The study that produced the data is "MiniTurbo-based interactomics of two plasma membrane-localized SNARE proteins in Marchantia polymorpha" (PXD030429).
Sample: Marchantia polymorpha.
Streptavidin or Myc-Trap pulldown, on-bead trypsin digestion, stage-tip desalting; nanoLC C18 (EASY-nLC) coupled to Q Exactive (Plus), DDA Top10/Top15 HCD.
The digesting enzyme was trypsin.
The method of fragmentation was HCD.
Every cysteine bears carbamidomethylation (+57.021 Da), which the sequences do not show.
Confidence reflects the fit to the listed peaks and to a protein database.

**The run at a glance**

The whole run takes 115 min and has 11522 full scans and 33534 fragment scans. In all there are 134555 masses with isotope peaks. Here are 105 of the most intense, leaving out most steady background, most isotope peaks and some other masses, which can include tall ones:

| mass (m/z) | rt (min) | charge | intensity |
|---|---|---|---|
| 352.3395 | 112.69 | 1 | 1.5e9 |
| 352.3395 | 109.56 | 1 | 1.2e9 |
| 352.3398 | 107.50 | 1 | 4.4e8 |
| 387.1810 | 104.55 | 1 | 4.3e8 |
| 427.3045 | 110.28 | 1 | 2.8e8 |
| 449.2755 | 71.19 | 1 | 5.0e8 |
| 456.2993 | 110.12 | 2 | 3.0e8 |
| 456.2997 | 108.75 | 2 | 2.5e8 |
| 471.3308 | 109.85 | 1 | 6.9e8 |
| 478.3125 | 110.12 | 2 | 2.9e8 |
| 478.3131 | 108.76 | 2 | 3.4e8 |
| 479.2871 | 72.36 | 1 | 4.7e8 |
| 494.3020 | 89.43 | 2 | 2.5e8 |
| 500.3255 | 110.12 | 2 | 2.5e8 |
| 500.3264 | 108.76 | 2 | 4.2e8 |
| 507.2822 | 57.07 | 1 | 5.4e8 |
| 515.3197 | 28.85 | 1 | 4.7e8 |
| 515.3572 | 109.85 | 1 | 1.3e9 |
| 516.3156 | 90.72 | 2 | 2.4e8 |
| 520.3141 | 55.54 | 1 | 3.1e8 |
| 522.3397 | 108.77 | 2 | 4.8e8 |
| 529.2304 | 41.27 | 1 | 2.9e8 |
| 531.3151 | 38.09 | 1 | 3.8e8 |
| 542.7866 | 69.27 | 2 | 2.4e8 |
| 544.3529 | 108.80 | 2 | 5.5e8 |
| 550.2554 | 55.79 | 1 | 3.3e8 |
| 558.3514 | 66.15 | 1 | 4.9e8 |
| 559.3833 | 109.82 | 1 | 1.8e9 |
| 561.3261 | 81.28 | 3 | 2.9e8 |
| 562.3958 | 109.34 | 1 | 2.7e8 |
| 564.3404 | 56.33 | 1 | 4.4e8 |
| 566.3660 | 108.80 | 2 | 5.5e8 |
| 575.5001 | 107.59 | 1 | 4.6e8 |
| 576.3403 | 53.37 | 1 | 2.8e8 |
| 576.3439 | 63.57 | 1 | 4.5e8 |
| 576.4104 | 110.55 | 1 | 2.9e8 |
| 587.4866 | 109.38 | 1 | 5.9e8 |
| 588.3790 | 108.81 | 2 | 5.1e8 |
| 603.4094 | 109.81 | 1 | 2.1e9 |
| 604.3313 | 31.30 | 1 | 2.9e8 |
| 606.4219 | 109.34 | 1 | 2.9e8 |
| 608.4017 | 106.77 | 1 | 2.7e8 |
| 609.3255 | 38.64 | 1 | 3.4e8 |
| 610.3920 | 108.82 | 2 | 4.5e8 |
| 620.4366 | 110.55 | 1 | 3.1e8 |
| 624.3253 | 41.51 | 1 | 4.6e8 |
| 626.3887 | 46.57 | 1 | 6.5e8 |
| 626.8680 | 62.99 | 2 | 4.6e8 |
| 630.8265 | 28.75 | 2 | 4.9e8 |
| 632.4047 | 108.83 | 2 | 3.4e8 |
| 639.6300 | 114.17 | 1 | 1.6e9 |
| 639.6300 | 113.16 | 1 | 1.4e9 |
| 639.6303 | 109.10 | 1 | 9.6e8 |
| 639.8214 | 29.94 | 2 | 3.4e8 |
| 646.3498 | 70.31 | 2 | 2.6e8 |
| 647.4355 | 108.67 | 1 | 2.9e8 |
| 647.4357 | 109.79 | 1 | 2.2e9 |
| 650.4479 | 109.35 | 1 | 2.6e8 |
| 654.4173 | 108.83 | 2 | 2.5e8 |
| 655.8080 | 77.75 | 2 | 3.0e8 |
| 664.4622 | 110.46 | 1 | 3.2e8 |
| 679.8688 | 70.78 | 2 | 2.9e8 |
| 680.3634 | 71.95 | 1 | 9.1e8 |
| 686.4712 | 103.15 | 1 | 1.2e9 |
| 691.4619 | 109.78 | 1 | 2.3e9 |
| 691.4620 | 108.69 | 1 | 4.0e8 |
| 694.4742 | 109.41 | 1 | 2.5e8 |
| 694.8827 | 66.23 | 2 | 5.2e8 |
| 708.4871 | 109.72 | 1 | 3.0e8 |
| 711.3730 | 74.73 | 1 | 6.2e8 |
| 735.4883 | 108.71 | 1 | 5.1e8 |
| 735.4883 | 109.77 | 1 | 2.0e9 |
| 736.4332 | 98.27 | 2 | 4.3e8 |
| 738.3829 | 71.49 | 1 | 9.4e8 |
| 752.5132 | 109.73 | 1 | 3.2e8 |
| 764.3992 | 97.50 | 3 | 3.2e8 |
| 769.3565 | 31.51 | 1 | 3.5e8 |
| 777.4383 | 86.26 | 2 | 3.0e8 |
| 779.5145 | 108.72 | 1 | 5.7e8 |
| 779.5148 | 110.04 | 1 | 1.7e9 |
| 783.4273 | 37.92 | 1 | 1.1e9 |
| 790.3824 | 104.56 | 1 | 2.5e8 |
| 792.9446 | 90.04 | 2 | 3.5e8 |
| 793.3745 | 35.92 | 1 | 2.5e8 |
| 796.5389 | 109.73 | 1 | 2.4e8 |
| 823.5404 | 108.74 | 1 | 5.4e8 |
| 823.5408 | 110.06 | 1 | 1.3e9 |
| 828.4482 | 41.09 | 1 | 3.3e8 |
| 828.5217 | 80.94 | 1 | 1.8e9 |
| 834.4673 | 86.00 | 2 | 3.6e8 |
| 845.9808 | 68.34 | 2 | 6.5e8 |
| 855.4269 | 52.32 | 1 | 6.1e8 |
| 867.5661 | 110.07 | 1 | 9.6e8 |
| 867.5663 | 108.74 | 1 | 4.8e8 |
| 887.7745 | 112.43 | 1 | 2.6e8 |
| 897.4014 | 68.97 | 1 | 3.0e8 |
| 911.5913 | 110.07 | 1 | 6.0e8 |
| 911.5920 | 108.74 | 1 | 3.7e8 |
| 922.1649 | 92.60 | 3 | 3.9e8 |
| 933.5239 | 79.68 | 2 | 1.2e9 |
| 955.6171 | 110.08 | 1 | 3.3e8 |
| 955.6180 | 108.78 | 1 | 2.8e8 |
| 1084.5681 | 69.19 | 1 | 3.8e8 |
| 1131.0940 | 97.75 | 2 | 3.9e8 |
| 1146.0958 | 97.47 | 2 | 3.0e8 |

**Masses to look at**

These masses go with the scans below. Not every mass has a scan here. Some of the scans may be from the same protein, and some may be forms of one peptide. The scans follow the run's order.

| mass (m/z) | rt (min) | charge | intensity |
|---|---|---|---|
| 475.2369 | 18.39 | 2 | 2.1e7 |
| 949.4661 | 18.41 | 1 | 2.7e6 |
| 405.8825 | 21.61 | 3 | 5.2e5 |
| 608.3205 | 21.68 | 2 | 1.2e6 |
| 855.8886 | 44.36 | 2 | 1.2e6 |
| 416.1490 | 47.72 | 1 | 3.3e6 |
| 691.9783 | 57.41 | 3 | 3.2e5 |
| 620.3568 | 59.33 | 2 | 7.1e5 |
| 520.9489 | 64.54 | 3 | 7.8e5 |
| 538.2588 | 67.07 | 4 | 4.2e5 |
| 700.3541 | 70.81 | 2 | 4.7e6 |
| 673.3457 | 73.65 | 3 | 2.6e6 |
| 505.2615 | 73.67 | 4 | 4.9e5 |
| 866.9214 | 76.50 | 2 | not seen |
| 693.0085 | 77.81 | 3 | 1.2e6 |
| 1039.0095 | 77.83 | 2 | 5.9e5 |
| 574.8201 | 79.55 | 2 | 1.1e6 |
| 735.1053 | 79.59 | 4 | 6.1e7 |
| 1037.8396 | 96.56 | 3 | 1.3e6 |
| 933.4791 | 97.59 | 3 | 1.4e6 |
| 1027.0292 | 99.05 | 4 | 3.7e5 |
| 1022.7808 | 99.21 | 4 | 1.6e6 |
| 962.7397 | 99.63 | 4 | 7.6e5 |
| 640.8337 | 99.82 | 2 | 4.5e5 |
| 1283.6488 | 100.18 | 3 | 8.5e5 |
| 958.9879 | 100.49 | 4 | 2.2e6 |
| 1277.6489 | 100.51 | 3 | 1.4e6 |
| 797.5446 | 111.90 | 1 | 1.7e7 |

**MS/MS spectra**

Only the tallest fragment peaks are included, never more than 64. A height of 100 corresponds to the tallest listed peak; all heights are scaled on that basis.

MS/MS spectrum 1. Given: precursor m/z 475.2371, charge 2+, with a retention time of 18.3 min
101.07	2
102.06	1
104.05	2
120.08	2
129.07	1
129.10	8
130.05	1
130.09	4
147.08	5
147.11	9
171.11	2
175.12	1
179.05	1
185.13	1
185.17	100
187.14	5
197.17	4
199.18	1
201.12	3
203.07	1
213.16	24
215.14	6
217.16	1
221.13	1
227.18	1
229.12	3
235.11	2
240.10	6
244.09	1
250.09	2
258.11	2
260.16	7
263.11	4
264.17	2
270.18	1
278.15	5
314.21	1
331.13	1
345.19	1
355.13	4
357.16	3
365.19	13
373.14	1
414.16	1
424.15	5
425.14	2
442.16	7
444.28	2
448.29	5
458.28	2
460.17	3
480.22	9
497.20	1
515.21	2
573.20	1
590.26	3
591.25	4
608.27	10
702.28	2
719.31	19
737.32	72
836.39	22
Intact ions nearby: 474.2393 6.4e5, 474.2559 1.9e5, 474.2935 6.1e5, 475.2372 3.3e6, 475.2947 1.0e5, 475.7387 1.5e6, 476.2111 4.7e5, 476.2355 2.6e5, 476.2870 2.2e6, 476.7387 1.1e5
Best hit: LVEQDSMK
Chance of being right: 0.99
Competing matches: none
Protein: CobQ/CobB/MinD/ParA nucleotide binding domain-containing protein (AXG93_4363s1030, A0A176W2N6)
Peak identities: a2 185.17; y6 737.32; b2 213.16; y7 836.39; y6-H2O 719.31; y3 365.19; y5 608.27; y1 147.11; y4 480.22; y1-H2O 129.10; internal EQ-H2O 240.10; y2 278.15; internal EQD-H2O 355.13; y1-NH3 130.09; internal EQDS 460.17; internal VE 229.12; y5-H2O 590.26; internal VE-CO 201.12; internal EQ 258.11; imm M 104.05; imm Q 101.07; internal QD 244.09; imm E 102.06; internal EQD 373.14; internal QDS 331.13; a3 314.21; internal DS 203.07

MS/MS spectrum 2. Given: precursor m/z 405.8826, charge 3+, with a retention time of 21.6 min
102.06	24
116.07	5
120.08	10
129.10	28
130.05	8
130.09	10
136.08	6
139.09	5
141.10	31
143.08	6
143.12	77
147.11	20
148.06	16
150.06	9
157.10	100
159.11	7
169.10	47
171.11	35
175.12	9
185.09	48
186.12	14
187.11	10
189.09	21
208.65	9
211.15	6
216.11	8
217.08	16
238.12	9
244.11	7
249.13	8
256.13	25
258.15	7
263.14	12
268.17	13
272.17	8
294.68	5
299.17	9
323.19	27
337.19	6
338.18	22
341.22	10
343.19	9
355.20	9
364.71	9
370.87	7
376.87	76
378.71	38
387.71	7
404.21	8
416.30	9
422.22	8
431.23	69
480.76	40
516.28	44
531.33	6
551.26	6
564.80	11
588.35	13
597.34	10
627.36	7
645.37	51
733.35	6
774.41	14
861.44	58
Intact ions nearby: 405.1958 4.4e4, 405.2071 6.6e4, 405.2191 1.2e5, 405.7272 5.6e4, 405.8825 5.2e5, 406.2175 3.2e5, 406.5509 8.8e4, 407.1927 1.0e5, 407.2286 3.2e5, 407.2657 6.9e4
Best hit: SPAVSEGGDRLK
Chance of being right: 0.99
Competing matches: none
Protein: Uncharacterized protein (AXG93_1278s1120, A0A176WS35)
Peak identities: a2 157.10; internal AV-CO 143.12; y11^3 376.87; y8^2 431.23; y8 861.44; y6 645.37; b2 185.09; internal PA 169.10; y10^2 516.28; y9^2 480.76; y7-H2O^2 378.71; internal AV 171.11; internal PA-CO 141.10; y1-H2O 129.10; y6^2 323.19; b3 256.13; imm E 102.06; internal SE-CO 189.09; y1 147.11; internal SE 217.08; y7 774.41; y5 588.35; internal PAV 268.17; y11^2 564.80; internal VS 187.11; y1-NH3 130.09; b4 355.20; y3^2 208.65; y3 416.30; b3-H2O 238.12; y8-H2O^2 422.22; internal VS-CO 159.11; y6-H2O 627.36; y7^2 387.71; internal AVS 258.15; y4 531.33; b4-H2O 337.19; y5^2 294.68

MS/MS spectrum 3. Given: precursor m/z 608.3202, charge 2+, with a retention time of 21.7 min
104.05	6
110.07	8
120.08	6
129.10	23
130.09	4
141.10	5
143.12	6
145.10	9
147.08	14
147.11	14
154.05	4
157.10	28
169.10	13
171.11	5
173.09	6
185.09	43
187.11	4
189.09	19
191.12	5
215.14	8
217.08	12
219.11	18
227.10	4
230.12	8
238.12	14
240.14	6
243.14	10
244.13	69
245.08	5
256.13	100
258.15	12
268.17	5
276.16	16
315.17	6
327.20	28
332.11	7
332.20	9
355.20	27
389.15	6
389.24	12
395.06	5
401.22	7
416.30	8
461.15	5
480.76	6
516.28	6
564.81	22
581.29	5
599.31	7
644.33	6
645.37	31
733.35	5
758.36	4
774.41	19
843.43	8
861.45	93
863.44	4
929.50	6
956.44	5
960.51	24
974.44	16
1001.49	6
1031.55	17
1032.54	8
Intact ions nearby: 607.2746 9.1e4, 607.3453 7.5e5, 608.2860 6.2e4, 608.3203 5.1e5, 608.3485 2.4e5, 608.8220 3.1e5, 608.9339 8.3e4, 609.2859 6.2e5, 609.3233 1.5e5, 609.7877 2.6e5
The same neutral mass as scan 2, in a different charge state and at about the same time. The peaks in common include that scan's y1, y3, y6, y7, y8, y9^2, y10^2 and y11^2.
Best hit: SPAVSEGGDRLK
Chance of being right: 0.99
Competing matches: none
Protein: Uncharacterized protein (AXG93_1278s1120, A0A176WS35)
Peak identities: b3 256.13; y8 861.45; b2 185.09; y6 645.37; a4 327.20; a2 157.10; b4 355.20; y9 960.51; y1-H2O 129.10; y11^2 564.81; y7 774.41; internal SE-CO 189.09; y10 1031.55; y1 147.11; b3-H2O 238.12; internal PA 169.10; internal SE 217.08; internal AVS 258.15; y3 416.30; y8-H2O 843.43; precursor-H2O^2 599.31; internal AVS-H2O 240.14; y10^2 516.28; internal AV-CO 143.12; y9^2 480.76; internal AV 171.11; internal PAV 268.17; b10 956.44; internal PA-CO 141.10; y1-NH3 130.09; internal VS 187.11

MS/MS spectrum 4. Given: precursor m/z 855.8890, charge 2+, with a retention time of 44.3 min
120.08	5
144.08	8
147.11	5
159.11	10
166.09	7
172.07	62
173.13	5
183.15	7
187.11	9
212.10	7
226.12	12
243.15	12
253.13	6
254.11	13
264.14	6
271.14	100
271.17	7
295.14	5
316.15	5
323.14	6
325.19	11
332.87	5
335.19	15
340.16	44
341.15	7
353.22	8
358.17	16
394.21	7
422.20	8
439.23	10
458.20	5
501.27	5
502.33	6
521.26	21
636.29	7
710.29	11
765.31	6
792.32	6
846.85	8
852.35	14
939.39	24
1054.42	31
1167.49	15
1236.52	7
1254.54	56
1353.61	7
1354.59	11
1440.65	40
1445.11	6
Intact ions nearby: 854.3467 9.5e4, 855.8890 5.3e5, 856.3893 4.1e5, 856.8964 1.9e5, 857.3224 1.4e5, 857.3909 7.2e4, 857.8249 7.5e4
Best hit: NGVSVSLDSSEDGETSK
Chance of being right: 0.99
Competing matches: none
Protein: Uncharacterized protein (AXG93_1278s1120, A0A176WS35)
Peak identities: b3 271.14; b2 172.07; y12 1254.54; b4-H2O 340.16; y14 1440.65; y10 1054.42; y9 939.39; y5 521.26; b4 358.17; y11 1167.49; y3 335.19; y8 852.35; b3-NH3 254.11; a3 243.15; internal VS-CO 159.11; b5-H2O 439.23; internal VS 187.11; a2 144.08; y12-H2O 1236.52; y6 636.29; b4-NH3 341.15; y13 1353.61; b3-H2O 253.13; internal SLD 316.15; y1 147.11

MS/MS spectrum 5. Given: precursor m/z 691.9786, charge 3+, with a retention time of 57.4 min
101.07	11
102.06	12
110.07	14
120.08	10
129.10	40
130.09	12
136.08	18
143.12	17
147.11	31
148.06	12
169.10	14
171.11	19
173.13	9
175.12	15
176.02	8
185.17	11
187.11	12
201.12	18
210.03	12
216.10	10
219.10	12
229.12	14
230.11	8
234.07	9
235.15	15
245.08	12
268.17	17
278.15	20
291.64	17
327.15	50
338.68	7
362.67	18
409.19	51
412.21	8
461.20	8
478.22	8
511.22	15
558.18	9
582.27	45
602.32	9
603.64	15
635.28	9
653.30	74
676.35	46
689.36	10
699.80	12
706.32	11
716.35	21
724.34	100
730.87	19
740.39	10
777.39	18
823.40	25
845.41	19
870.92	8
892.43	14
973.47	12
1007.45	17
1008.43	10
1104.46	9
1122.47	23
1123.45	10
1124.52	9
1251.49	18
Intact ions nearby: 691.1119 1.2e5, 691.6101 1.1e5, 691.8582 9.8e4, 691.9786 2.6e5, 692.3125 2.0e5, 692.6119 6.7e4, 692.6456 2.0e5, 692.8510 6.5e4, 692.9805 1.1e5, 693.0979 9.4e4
Best hit: HSGASAAAAVEDDDTPAVMMK
Chance of being right: 0.99
Competing matches: none
Protein: cysteine desulfurase (AXG93_107s1240, A0A176WJF5)
Peak identities: b9 724.34; b8 653.30; y3 409.19; b8^2 327.15; y6 676.35; b7 582.27; y1-H2O 129.10; y1 147.11; b10 823.40; y10 1122.47; y2 278.15; internal AV 171.11; y7 777.39; b9^2 362.67; internal VE-CO 201.12; b7^2 291.64; y9 1007.45; internal PAV 268.17; internal AV-CO 143.12; b6 511.22; internal PA 169.10; imm H 110.07; y8 892.43; internal VE 229.12; b15^2 699.80; y1-NH3 130.09; internal ED 245.08; imm E 102.06; b9-H2O 706.32; internal SGA 216.10; b8-H2O 635.28; y10-H2O 1104.46; internal ASA 230.11; b10^2 412.21; y6^2 338.68

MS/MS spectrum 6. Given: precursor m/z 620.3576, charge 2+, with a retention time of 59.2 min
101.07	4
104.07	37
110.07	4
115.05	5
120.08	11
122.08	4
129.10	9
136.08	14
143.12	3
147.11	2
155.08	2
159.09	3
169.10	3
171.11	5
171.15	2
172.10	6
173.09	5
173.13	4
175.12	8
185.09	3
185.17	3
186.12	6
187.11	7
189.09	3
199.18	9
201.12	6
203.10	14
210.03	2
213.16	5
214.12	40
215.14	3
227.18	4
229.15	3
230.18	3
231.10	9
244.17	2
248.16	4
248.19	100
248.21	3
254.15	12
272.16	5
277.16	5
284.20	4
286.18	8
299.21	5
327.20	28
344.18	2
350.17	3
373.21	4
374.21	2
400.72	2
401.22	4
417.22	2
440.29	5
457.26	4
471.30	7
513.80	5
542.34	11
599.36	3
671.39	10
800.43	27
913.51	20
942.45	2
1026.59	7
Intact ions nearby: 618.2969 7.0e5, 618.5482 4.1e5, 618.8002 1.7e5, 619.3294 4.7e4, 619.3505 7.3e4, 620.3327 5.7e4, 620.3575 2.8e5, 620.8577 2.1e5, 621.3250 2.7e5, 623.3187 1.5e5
Best hit: (carb)-AVLIEEAPAKR
Chance of being right: 0.75
Competing matches: none
Protein: CobQ/CobB/MinD/ParA nucleotide binding domain-containing protein (AXG93_4363s1030, A0A176W2N6), if the peptide is right
Peak identities: b2 214.12; b3 327.20; y7 800.43; y8 913.51; y5 542.34; y6 671.39; y1 175.12; y4 471.30; a2 186.12; y9^2 513.80; b4 440.29; a3 299.21; b1 115.05; y8^2 457.26; y7^2 400.72

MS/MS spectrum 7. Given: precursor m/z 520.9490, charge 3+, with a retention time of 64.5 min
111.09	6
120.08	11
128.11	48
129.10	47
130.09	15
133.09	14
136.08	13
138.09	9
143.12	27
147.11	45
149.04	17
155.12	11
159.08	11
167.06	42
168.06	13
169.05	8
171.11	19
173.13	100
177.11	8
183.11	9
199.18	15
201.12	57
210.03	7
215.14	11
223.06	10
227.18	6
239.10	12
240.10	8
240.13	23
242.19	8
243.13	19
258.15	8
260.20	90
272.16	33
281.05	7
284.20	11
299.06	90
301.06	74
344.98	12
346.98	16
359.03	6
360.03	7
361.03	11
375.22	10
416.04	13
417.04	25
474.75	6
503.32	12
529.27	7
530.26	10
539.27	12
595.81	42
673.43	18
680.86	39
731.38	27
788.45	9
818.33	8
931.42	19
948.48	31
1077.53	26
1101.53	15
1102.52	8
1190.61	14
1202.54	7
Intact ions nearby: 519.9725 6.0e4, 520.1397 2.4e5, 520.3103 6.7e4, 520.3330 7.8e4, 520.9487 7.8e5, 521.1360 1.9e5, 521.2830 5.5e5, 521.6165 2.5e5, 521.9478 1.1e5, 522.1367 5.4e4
Best hit: VTGLLECDGIKDIK
Chance of being right: 0.99
Competing matches: none
Protein: CobQ/CobB/MinD/ParA nucleotide binding domain-containing protein (AXG93_4363s1030, A0A176W2N6)
Peak identities: a2 173.13; y2 260.20; b2 201.12; y1-H2O 129.10; y1 147.11; y10^2 595.81; y12^2 680.86; internal TGL 272.16; y8 948.48; internal GL-CO 143.12; y13^2 731.38; y9 1077.53; b3-H2O 240.13; internal LE 243.13; internal GL 171.11; y6 673.43; y1-NH3 130.09; internal LL-CO 199.18; y10 1190.61; y4 503.32; y9^2 539.27; internal LE-CO 215.14; internal TG 159.08; internal GLL 284.20; y3 375.22; y9-H2O^2 530.26; b2-H2O 183.11; y7 788.45; b3 258.15; y2-H2O 242.19; y8^2 474.75; internal LL 227.18

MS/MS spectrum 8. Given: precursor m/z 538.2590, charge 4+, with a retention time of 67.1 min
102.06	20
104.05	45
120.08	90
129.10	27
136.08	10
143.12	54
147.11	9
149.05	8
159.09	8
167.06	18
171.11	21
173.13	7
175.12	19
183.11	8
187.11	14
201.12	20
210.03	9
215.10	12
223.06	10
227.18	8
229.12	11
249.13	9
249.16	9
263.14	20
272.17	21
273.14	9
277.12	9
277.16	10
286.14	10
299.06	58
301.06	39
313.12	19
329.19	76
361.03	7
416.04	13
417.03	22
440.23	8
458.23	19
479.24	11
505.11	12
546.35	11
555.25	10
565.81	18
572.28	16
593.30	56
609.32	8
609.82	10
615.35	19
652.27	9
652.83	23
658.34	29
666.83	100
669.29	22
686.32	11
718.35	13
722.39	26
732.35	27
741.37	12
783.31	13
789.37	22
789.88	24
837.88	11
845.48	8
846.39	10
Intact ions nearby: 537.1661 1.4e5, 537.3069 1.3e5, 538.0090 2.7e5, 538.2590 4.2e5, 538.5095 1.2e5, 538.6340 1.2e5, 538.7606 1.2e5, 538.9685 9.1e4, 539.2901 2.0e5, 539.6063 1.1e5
Best hit: DTGREERLDIFMNNEGPR via the M+1 peak
Chance of being right: 0.99
Competing matches: none
Protein: Uncharacterized protein (AXG93_1278s1120, A0A176WS35)
Peak identities: b11^2 666.83; imm F 120.08; y3 329.19; b10^2 593.30; imm M 104.05; b12^2 732.35; b13^2 789.37; y6-NH3 669.29; y2 272.17; internal LD-CO 201.12; imm E 102.06; y1 175.12; y4 458.23; y5 572.28; b14-NH3^2 837.88; y6 686.32; internal LD 229.12; b8^2 479.24; y5-NH3 555.25; b14^2 846.39; y4-H2O 440.23

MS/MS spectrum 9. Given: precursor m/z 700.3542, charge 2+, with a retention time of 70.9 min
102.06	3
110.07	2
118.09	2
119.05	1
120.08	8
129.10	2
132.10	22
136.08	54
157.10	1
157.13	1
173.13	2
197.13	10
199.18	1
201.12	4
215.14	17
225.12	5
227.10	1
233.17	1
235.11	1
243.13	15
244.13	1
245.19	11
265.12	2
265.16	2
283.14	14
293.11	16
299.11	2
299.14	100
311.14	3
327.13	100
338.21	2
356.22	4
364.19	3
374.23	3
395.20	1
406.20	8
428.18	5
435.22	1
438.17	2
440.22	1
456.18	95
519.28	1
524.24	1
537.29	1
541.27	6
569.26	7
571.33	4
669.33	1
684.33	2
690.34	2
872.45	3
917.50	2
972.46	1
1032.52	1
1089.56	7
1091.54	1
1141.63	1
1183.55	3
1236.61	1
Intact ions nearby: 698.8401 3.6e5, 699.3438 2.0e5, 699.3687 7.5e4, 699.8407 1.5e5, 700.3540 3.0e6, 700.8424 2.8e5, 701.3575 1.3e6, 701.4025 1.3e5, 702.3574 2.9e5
Best hit: YFGDELRGTSGVV
Chance of being right: 0.50
Competing matches: none
Protein: Uncharacterized protein (AXG93_1278s1120, A0A176WS35), if the peptide is right
Peak identities: imm Y 136.08; a2 283.14; imm F 120.08; y11 1089.56; b11 1183.55; imm E 102.06; b2 311.14; y1 118.09; y9 917.50; y12 1236.61; y10 1032.52; y6 519.28

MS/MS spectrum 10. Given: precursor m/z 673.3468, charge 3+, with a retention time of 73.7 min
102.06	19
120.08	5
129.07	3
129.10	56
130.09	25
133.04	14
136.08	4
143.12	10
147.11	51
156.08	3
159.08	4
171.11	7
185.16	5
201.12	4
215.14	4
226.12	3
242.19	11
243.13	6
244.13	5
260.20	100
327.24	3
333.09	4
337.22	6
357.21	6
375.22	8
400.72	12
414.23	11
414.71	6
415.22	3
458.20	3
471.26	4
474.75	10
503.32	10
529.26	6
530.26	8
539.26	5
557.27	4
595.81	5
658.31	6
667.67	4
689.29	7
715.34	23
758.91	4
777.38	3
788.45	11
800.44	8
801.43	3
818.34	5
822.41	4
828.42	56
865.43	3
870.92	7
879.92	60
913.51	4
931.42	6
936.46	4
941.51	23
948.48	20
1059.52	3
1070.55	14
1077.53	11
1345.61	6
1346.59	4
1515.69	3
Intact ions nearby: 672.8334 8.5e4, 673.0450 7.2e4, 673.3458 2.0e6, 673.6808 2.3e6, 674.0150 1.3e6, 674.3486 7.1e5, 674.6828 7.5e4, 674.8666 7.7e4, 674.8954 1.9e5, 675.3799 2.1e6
Relative to scan 7, this peptide measures about 457.19 Da heavier. Shared peaks include scan 7's y3, y4, y7, y8, y8^2, y9, y9^2 and y10^2. Moved by the same mass: scan 7's b2 to 658.31 (b6 here), b3 to 715.34 (b7 here).
Best hit: DADRVTGLLECDGIKDIK
Chance of being right: 0.99
Competing matches: none
Protein: CobQ/CobB/MinD/ParA nucleotide binding domain-containing protein (AXG93_4363s1030, A0A176W2N6)
Peak identities: y2 260.20; b16^2 879.92; y1-H2O 129.10; b8 828.42; y1 147.11; y1-NH3 130.09; b9 941.51; b7 715.34; y8 948.48; imm E 102.06; imm C(cam) 133.04; b10 1070.55; y7 788.45; y2-H2O 242.19; y9 1077.53; internal DGIK 414.23; y8^2 474.75; internal GL-CO 143.12; y4 503.32; y9-H2O^2 530.26; y3 375.22; b16-H2O^2 870.92; internal GL 171.11; internal LE 243.13; b8^2 414.71; b6 658.31; b12 1345.61; y3-H2O 357.21; y6^2 337.22; y9^2 539.26; y10^2 595.81; internal KD 244.13; internal CDG 333.09; a2 159.08; b15^2 822.41; internal VT 201.12; b5 557.27; b9^2 471.26; internal LE-CO 215.14; a9 913.51; b17^2 936.46; precursor-NH3^3 667.67; y9-H2O 1059.52; b4 458.20

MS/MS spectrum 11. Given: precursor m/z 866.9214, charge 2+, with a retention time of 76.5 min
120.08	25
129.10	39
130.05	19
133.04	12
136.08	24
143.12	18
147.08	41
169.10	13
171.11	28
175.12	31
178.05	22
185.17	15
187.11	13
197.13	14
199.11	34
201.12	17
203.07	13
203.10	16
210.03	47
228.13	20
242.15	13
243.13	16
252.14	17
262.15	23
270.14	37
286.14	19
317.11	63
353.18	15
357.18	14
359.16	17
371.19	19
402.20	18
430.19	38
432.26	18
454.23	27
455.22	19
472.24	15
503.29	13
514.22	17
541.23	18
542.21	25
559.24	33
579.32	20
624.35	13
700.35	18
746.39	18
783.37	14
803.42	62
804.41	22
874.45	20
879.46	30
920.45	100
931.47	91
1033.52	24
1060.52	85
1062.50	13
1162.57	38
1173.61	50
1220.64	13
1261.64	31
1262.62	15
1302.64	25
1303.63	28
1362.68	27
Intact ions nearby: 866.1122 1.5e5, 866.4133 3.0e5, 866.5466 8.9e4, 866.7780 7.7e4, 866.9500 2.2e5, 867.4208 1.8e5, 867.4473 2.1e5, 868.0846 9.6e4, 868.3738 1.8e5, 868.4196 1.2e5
Best hit: SDNLEIEGAGGWAGISR via the M+1 peak
Chance of being right: 0.99
Competing matches: none
Protein: Uncharacterized protein (AXG93_1278s1120, A0A176WS35)
Peak identities: y10 931.47; y11 1060.52; b3 317.11; y8 803.42; y12 1173.61; b4 430.19; b5 559.24; y1 175.12; b5-NH3 542.21; y13 1302.64; y2 262.15; y9 874.45; internal IEGA 371.19; b5-H2O 541.23; a4 402.20; y4 432.26; y7 746.39; internal NLE 357.18; b2 203.07; y5 503.29; internal AGI 242.15

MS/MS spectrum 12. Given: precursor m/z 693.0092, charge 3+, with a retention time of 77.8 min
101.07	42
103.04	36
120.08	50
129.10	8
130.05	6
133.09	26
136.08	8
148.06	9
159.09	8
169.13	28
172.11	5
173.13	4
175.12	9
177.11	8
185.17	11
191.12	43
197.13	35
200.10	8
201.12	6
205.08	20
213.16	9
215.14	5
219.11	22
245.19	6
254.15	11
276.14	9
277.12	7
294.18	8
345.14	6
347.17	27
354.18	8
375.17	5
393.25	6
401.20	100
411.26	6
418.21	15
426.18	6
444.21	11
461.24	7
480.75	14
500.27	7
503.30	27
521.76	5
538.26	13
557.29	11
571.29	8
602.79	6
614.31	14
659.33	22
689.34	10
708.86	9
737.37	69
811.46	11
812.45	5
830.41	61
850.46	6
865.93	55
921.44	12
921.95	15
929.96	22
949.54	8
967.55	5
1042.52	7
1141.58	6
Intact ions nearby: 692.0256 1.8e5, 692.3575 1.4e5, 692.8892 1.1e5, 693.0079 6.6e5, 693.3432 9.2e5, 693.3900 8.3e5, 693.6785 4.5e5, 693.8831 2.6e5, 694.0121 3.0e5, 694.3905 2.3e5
Best hit: AFQAWGVLEDREGDSGLAR
Chance of being right: 0.99
Competing matches: none
Protein: Uncharacterized protein (AXG93_1278s1120, A0A176WS35)
Peak identities: y14^2 737.37; y15^2 830.41; y16^2 865.93; imm F 120.08; a2 191.12; imm Q 101.07; b3 347.17; y5 503.30; y12^2 659.33; y17^2 929.96; b2 219.11; y17-NH3^2 isotope 921.95; b4 418.21; y9^2 480.75; y10^2 538.26; y17-NH3^2 921.44; internal VL-CO 185.17; y1 175.12; internal VL 213.16; y13^2 708.86; internal FQ 276.14; internal QA 200.10; imm W 159.09; y11^2 602.79; internal QA-CO 172.11

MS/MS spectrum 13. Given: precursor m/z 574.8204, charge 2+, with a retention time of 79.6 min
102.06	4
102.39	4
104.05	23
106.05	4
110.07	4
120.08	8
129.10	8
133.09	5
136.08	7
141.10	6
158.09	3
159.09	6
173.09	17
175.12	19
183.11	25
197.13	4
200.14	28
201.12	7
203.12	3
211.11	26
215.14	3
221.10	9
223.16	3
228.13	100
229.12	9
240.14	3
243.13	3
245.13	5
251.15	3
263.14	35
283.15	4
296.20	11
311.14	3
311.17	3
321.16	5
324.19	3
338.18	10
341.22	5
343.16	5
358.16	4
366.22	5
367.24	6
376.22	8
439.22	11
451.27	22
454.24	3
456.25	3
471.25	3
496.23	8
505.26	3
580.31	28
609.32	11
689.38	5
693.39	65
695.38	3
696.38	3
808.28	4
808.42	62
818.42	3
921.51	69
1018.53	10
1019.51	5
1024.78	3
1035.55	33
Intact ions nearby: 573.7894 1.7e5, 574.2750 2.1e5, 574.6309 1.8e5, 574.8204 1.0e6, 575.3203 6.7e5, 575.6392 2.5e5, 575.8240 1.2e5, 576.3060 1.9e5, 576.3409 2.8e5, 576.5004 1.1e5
Best hit: INLDLELYR
Chance of being right: 0.99
Competing matches: none
Protein: Uncharacterized protein (AXG93_1278s1120, A0A176WS35)
Peak identities: b2 228.13; y7 921.51; y5 693.39; y6 808.42; y8 1035.55; y4 580.31; a2 200.14; b2-NH3 211.11; y3 451.27; y1 175.12; b4-NH3 439.22; y2 338.18; internal LD 229.12; imm Y 136.08; internal LD-CO 201.12; y2-NH3 321.16; internal NLD 343.16; b3 341.22; imm E 102.06; internal DLE 358.16; b4 456.25; b3-NH3 324.19; y1-NH3 158.09; internal LE 243.13; internal LE-CO 215.14; internal LDLE 471.25

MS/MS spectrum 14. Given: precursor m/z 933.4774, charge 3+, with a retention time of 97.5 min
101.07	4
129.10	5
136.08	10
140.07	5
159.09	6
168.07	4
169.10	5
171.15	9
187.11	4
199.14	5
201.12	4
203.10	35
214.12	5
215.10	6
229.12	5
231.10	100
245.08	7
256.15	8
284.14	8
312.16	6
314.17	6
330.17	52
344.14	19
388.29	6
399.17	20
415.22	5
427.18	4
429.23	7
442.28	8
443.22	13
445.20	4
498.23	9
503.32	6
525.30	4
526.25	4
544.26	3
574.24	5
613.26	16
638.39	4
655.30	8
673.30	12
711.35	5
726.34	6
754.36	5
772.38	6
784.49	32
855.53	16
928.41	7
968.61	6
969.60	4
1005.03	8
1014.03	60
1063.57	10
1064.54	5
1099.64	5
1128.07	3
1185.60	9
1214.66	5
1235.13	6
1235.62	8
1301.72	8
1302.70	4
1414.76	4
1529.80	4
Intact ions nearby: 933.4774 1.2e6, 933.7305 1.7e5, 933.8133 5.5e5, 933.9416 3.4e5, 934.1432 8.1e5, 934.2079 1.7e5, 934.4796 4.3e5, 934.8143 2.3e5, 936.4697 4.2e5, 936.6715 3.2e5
Best hit: TEVVDEVPWDVDLSDMLAPAIDKIK
Chance of being right: 0.99
Competing matches: none
Protein: Uncharacterized protein (AXG93_1278s1120, A0A176WS35)
Peak identities: b2 231.10; y18^2 1014.03; b3 330.17; a2 203.10; y7 784.49; internal PWD 399.17; internal VDE 344.14; internal PWDVD 613.26; y8 855.53; internal EVVD 443.22; b6 673.30; y19^2 1063.57; y21^2 1185.60; internal VV-CO 171.15; internal VPWD 498.23; internal PW 284.14; y18-H2O^2 1005.03; y12 1301.72; internal PW-CO 256.15; b6-H2O 655.30; internal DE 245.08; b4 429.23; b7 772.38; y4 503.32; y9 968.61; internal VVD 314.17; y3 388.29; y22^2 1235.13; imm W 159.09; internal PWDVDL 726.34; internal VD 215.10; b3-H2O 312.16; internal EV 229.12; y1-H2O 129.10; internal VDLS 415.22; internal AP 169.10; internal VV 199.14; b7-H2O 754.36; internal VD-CO 187.11; internal PAIDK 525.30; internal LS 201.12; b5-H2O 526.25; internal PAIDKI 638.39; b5 544.26

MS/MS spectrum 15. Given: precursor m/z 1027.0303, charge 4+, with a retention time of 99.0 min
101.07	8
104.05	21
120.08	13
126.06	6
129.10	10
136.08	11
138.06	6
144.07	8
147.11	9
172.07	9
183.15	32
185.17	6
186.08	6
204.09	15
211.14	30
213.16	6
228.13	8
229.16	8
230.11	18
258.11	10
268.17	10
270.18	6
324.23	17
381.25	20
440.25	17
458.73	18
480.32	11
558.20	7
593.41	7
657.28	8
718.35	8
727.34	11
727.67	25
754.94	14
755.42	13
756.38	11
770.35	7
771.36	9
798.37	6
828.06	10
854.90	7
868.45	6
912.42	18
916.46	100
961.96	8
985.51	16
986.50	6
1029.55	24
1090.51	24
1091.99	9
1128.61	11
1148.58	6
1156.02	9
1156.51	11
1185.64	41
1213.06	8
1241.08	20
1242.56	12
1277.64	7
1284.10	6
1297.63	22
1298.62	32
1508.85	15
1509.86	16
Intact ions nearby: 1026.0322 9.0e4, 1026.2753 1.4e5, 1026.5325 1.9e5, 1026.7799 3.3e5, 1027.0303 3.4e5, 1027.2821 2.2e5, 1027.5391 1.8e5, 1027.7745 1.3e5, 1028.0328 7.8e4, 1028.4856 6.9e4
Best hit: VRSDM(ox)IKGEDMMSVLDVQEMLGLPLLGVIPEDSEVIK via the M+3 peak
Chance of being right: 0.65
Competing matches: VRSDMIKGEDMM(ox)SVLDVQEMLGLPLLGVIPEDSEVIK via the M+3 peak - 0.15; VRSDMIKGEDM(ox)MSVLDVQEMLGLPLLGVIPEDSEVIK via the M+3 peak - 0.10
Protein: CobQ/CobB/MinD/ParA nucleotide binding domain-containing protein (AXG93_4363s1030, A0A176W2N6)
Peak identities for the leading candidate: y8 916.46; y11 1185.64; internal LP-CO 183.15; internal LP 211.14; b19^3 isotope 727.67; b19^2 1090.51; y9 1029.55; b23^2 1297.63; imm M 104.05; internal LGLP 381.25; b22^2 1241.08; internal QE-CO 230.11; y8^2 458.73; b16^2 912.42; internal LPL 324.23; y14 isotope 1509.86; y14 1508.85; y14^2 754.94; internal PLLGV 480.32; y10 1128.61; b19^3 727.34; internal GLP 268.17; internal QE 258.11; y1-H2O 129.10; y1 147.11; b20^2 1156.02; b17^2 961.96; imm Q 101.07; b6 718.35; internal VQ 228.13; internal PEDSEV 657.28; b15^2 854.90; internal PEDSE 558.20; internal VL-CO 185.17; b14^2 798.37; internal VL 213.16; internal LGV 270.18

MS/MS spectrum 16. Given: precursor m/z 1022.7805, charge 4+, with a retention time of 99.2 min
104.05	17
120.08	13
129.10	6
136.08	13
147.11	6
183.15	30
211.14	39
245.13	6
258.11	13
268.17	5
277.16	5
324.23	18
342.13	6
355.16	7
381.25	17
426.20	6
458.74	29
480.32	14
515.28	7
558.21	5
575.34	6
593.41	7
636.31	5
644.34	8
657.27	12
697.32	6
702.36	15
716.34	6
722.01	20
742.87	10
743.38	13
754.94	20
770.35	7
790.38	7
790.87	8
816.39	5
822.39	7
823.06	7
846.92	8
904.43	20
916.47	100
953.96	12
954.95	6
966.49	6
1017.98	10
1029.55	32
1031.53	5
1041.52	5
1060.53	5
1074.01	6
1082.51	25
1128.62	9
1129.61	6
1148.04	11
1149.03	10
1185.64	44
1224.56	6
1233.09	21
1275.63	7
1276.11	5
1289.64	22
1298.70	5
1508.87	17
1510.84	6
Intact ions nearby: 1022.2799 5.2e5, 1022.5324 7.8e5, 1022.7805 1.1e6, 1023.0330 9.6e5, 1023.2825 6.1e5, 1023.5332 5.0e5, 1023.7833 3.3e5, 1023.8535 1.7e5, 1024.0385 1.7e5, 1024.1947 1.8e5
Best hit: VRSDMIKGEDMMSVLDVQEMLGLPLLGVIPEDSEVIK via the M+2 peak
Chance of being right: 0.99
Competing matches: none
Protein: CobQ/CobB/MinD/ParA nucleotide binding domain-containing protein (AXG93_4363s1030, A0A176W2N6)
Peak identities: y8 916.47; y11 1185.64; internal LP 211.14; y9 1029.55; internal LP-CO 183.15; y8^2 458.74; b19^2 1082.51; b23^2 1289.64; b22^2 1233.09; y14^2 754.94; b19^3 722.01; b16^2 904.43; internal LPL 324.23; y14 1508.87; internal LGLP 381.25; imm M 104.05; b6 702.36; internal PLLGV 480.32; b2-NH3^2 120.08; internal QE 258.11; b17^2 953.96; b20^2 1148.04; b18^2 1017.98; y10 1128.62; b15^2 846.92; b22^3 822.39; internal PLLGVI 593.41; y9^2 515.28; b14^2 790.38; y1-H2O 129.10; y1 147.11; internal MI 245.13; b22-NH3^2 1224.56; y5 575.34; internal PED 342.13; b12^2 697.32; b19-NH3^2 1074.01; internal GLP 268.17; b17^3 636.31; internal PEDSE 558.21

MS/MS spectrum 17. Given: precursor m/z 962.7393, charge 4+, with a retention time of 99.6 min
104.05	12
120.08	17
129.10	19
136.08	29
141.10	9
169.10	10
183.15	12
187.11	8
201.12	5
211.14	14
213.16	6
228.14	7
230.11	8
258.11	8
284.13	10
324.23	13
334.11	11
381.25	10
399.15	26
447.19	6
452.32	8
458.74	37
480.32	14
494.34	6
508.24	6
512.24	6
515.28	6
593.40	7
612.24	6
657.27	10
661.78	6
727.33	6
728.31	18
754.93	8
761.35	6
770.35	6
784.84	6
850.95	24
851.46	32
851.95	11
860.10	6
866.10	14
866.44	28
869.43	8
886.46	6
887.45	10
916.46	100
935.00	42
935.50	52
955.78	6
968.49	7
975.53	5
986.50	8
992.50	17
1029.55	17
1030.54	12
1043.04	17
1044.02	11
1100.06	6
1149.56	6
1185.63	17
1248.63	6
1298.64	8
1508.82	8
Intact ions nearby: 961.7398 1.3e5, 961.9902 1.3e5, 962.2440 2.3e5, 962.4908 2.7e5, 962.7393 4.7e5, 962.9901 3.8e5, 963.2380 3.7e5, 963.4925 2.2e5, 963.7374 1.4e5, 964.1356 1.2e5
Best hit: SDMIKGEDM(ox)MSVLDVQEMLGLPLLGVIPEDSEVIK via the M+1 peak
Chance of being right: 0.45
Competing matches: SDMIKGEDMM(ox)SVLDVQEMLGLPLLGVIPEDSEVIK via the M+1 peak - 0.40
Protein: CobQ/CobB/MinD/ParA nucleotide binding domain-containing protein (AXG93_4363s1030, A0A176W2N6)
Peak identities for the leading candidate: y8 916.46; y8^2 458.74; y1-H2O 129.10; y9 1029.55; y11 1185.63; internal PLLGV 480.32; internal LPL 324.23; imm M 104.05; b3 334.11; internal PEDSEV 657.27; internal LGLP 381.25; y14^2 754.93; internal PLLGVI 593.40; b13^2 727.33; b12-H2O^2 661.78; b4 447.19; y9^2 515.28; b14^2 784.84; b7 761.35; b11-H2O^2 612.24

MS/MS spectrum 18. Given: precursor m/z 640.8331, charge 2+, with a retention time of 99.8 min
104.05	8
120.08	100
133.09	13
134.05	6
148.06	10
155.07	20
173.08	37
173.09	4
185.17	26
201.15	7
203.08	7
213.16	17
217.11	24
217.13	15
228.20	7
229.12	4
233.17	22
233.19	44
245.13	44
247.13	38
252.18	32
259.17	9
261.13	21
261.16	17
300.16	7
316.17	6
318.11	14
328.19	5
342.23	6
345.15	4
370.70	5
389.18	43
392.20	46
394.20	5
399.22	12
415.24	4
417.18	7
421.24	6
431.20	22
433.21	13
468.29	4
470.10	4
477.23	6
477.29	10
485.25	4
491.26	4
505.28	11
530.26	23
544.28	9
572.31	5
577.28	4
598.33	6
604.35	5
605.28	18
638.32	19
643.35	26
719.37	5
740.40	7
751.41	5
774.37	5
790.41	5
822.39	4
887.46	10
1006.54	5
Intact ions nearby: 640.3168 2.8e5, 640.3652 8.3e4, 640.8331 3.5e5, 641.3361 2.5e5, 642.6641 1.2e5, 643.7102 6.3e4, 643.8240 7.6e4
Best hit: VLDAMLPFFID
Chance of being right: 0.99
Competing matches: none
Protein: cysteine desulfurase (AXG93_107s1240, A0A176WJF5)
Peak identities: imm F 120.08; internal PFF 392.20; y2 247.13; b6 643.35; a2 185.17; b5 530.26; internal LDAM 431.20; y5 638.32; b2 213.16; internal DAM 318.11; b4 399.22; internal LPFF 505.28; b8 887.46; imm M 104.05; b7 740.40; internal LDA 300.16; internal AML 316.17; y1 134.05; b3 328.19; y6 751.41; y3 394.20; y2-H2O 229.12

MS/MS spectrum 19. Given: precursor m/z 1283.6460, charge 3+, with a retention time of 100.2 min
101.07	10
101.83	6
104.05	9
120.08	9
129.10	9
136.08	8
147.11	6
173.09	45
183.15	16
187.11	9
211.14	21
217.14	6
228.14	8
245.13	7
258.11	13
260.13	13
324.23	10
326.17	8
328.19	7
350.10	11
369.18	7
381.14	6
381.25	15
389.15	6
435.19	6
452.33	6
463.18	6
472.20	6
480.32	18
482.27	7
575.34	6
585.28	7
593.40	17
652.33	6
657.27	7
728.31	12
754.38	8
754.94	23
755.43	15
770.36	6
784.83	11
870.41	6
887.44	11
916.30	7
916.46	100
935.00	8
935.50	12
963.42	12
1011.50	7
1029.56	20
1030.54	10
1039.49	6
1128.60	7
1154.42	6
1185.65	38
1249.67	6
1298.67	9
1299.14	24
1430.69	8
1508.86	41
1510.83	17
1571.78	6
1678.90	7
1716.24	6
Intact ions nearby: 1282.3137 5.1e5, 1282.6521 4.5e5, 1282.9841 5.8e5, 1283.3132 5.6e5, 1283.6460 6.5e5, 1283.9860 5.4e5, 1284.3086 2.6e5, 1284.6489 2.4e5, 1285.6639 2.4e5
Best hit: SDM(ox)IKGEDMMSVLDVQEMLGLPLLGVIPEDSEVIK via the M+2 peak
Chance of being right: 0.80
Competing matches: SDM(ox)IKGEDMMSVLDVQ(deam)EMLGLPLLGVIPEDSEVIK via the M+1 peak - 0.05
Protein: CobQ/CobB/MinD/ParA nucleotide binding domain-containing protein (AXG93_4363s1030, A0A176W2N6)
Peak identities for the leading candidate: y8 916.46; y14 1508.86; y11 1185.65; y14^2 754.94; y9 1029.56; internal PLLGV 480.32; internal PLLGVI 593.40; internal LGLP 381.25; b14^2 784.83; b3 350.10; internal LPL 324.23; imm Q 101.07; y1-H2O 129.10; imm M 104.05; y10 1128.60; internal VLD 328.19; y5 575.34; internal DVQE 472.20; y1 147.11; a4 435.19; b4 463.18

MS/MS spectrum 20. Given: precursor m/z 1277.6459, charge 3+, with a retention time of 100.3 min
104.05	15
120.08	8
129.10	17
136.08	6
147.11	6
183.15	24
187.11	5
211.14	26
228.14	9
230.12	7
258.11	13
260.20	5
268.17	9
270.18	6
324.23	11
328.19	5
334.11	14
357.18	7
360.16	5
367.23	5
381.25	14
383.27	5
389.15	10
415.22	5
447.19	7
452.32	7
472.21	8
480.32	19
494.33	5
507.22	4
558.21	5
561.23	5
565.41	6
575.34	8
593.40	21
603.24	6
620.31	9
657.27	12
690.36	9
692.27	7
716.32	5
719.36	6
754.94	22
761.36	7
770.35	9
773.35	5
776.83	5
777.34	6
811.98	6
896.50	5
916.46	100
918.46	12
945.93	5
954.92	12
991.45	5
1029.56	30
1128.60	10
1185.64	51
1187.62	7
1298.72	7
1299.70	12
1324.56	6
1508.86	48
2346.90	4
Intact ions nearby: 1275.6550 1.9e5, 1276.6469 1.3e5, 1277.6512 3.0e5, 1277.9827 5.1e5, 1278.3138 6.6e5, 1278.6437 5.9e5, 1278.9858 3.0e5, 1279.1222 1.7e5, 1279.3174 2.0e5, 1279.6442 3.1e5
Best hit: SDMIKGEDMMSVLDVQEMLGLPLLGVIPEDSEVIK
Chance of being right: 0.90
Competing matches: none
Protein: CobQ/CobB/MinD/ParA nucleotide binding domain-containing protein (AXG93_4363s1030, A0A176W2N6)
Peak identities: y8 916.46; y11 1185.64; y14 1508.86; y9 1029.56; internal LP 211.14; internal LP-CO 183.15; y14^2 754.94; internal PLLGVI 593.40; internal PLLGV 480.32; y1-H2O 129.10; imm M 104.05; internal LGLP 381.25; b3 334.11; internal QE 258.11; b17^2 954.92; internal PEDSEV 657.27; internal LPL 324.23; y10 1128.60; internal QEM 389.15; y6 690.36; internal VQ 228.14; internal GLP 268.17; y5 575.34; internal DVQE 472.21; internal QE-CO 230.12; internal VQE 357.18; b7 761.36; b4 447.19; y12 1298.72; b12 1324.56; b14^2 isotope 777.34; internal LGV 270.18; y1 147.11; internal GVIP 367.23; internal VLD 328.19; y2 260.20; internal PEDSE 558.21; b17-H2O^2 945.93; internal DMI 360.16; internal SVLD 415.22; b14^2 776.83; internal SV 187.11; internal LLGV 383.27

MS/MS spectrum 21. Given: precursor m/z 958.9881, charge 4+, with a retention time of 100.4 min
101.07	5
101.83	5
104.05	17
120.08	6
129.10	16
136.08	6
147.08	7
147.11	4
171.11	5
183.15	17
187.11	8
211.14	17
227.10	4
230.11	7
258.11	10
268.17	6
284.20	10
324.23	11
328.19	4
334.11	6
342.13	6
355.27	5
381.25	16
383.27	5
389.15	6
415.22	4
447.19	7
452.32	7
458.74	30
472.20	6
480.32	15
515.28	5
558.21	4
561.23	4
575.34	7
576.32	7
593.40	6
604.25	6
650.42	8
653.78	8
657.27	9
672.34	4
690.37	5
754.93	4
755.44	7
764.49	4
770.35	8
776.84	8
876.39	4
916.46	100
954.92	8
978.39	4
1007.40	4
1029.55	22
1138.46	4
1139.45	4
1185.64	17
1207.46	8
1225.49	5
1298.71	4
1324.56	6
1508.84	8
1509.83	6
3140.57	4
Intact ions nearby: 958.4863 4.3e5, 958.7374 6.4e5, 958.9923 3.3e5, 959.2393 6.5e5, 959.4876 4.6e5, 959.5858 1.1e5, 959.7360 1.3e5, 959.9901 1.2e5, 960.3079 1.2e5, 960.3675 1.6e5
Best hit: SDMIKGEDMMSVLDVQEMLGLPLLGVIPEDSEVIK via the M+2 peak
Chance of being right: 0.99
Competing matches: none
Protein: CobQ/CobB/MinD/ParA nucleotide binding domain-containing protein (AXG93_4363s1030, A0A176W2N6)
Peak identities: y8 916.46; y8^2 458.74; y9 1029.55; imm M 104.05; internal LP-CO 183.15; internal LP 211.14; y11 1185.64; internal LGLP 381.25; y1-H2O 129.10; internal PLLGV 480.32; internal LPL 324.23; internal LGL 284.20; internal QE 258.11; internal PEDSEV 657.27; b12-H2O^2 653.78; y14 1508.84; b14^2 776.84; b17^2 954.92; internal SV 187.11; y5 575.34; internal QE-CO 230.11; y14^2 isotope 755.44; b4 447.19; b3 334.11; internal PLLGVI 593.40; b12 1324.56; internal DVQE 472.20; internal GLP 268.17; internal PED 342.13; internal QEM 389.15; b11-H2O^2 604.25; y9^2 515.28; y6 690.37; internal LLGV 383.27; b11 1225.49; imm Q 101.07; internal LG 171.11; y1 147.11; y12 1298.71; internal VLD 328.19; b8 876.39; b10 1138.46; internal SVLD 415.22; y14^2 754.93; internal PEDSE 558.21; internal PE 227.10

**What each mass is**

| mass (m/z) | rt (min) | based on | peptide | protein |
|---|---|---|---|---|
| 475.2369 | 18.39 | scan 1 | LVEQDSMK | CobQ/CobB/MinD/ParA nucleotide binding domain-containing protein (A0A176W2N6) |
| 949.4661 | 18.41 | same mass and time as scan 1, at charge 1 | LVEQDSMK | CobQ/CobB/MinD/ParA nucleotide binding domain-containing protein (A0A176W2N6) |
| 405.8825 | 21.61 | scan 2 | SPAVSEGGDRLK | Uncharacterized protein (A0A176WS35) |
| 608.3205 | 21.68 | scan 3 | SPAVSEGGDRLK | Uncharacterized protein (A0A176WS35) |
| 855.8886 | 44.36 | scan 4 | NGVSVSLDSSEDGETSK | Uncharacterized protein (A0A176WS35) |
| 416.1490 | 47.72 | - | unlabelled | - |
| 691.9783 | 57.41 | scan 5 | HSGASAAAAVEDDDTPAVMMK | cysteine desulfurase (A0A176WJF5) |
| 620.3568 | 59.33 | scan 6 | (carb)-AVLIEEAPAKR (uncertain) | CobQ/CobB/MinD/ParA nucleotide binding domain-containing protein (A0A176W2N6), if the peptide is right |
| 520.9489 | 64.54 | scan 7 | VTGLLECDGIKDIK | CobQ/CobB/MinD/ParA nucleotide binding domain-containing protein (A0A176W2N6) |
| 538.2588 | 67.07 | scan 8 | DTGREERLDIFMNNEGPR via the M+1 peak | Uncharacterized protein (A0A176WS35) |
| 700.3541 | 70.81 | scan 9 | YFGDELRGTSGVV (uncertain) | Uncharacterized protein (A0A176WS35), if the peptide is right |
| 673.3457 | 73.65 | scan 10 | DADRVTGLLECDGIKDIK | CobQ/CobB/MinD/ParA nucleotide binding domain-containing protein (A0A176W2N6) |
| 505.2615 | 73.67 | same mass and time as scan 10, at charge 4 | DADRVTGLLECDGIKDIK | CobQ/CobB/MinD/ParA nucleotide binding domain-containing protein (A0A176W2N6) |
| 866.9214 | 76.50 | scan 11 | SDNLEIEGAGGWAGISR via the M+1 peak | Uncharacterized protein (A0A176WS35) |
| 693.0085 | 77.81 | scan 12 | AFQAWGVLEDREGDSGLAR | Uncharacterized protein (A0A176WS35) |
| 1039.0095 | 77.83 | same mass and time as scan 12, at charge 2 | AFQAWGVLEDREGDSGLAR | Uncharacterized protein (A0A176WS35) |
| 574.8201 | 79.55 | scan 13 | INLDLELYR | Uncharacterized protein (A0A176WS35) |
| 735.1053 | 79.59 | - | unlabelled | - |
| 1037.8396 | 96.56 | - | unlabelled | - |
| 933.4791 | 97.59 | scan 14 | TEVVDEVPWDVDLSDMLAPAIDKIK | Uncharacterized protein (A0A176WS35) |
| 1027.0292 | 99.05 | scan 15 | VRSDM(ox)IKGEDMMSVLDVQEMLGLPLLGVIPEDSEVIK via the M+3 peak (site uncertain) | CobQ/CobB/MinD/ParA nucleotide binding domain-containing protein (A0A176W2N6) |
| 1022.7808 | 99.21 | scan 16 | VRSDMIKGEDMMSVLDVQEMLGLPLLGVIPEDSEVIK via the M+2 peak | CobQ/CobB/MinD/ParA nucleotide binding domain-containing protein (A0A176W2N6) |
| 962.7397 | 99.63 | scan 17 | SDMIKGEDM(ox)MSVLDVQEMLGLPLLGVIPEDSEVIK via the M+1 peak (site uncertain) | CobQ/CobB/MinD/ParA nucleotide binding domain-containing protein (A0A176W2N6) |
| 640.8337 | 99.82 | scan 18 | VLDAMLPFFID | cysteine desulfurase (A0A176WJF5) |
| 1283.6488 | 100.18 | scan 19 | SDM(ox)IKGEDMMSVLDVQEMLGLPLLGVIPEDSEVIK via the M+2 peak (uncertain) | CobQ/CobB/MinD/ParA nucleotide binding domain-containing protein (A0A176W2N6) |
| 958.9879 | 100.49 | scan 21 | SDMIKGEDMMSVLDVQEMLGLPLLGVIPEDSEVIK via the M+2 peak | CobQ/CobB/MinD/ParA nucleotide binding domain-containing protein (A0A176W2N6) |
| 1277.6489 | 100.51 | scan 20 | SDMIKGEDMMSVLDVQEMLGLPLLGVIPEDSEVIK | CobQ/CobB/MinD/ParA nucleotide binding domain-containing protein (A0A176W2N6) |
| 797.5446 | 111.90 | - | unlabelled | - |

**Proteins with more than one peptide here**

- Scans 1, 7, 10, 15, 16, 17, 19, 20 and 21: 5 peptides of CobQ/CobB/MinD/ParA nucleotide binding domain-containing protein (AXG93_4363s1030, A0A176W2N6). These scans cover residues 315-332, 338-374 and 402-409 of its 428 residues. Scan 6 may belong here too.
- Scans 2, 3, 4, 8, 11, 12, 13 and 14: 7 peptides of Uncharacterized protein (AXG93_1278s1120, A0A176WS35). These scans cover residues 186-202, 319-356, 662-680, 725-749 and 835-852 of its 855 residues. Scan 9 may belong here too.
- Scans 5 and 18: 2 peptides of cysteine desulfurase (AXG93_107s1240, A0A176WJF5). These scans cover residues 48-68 and 91-101 of its 641 residues.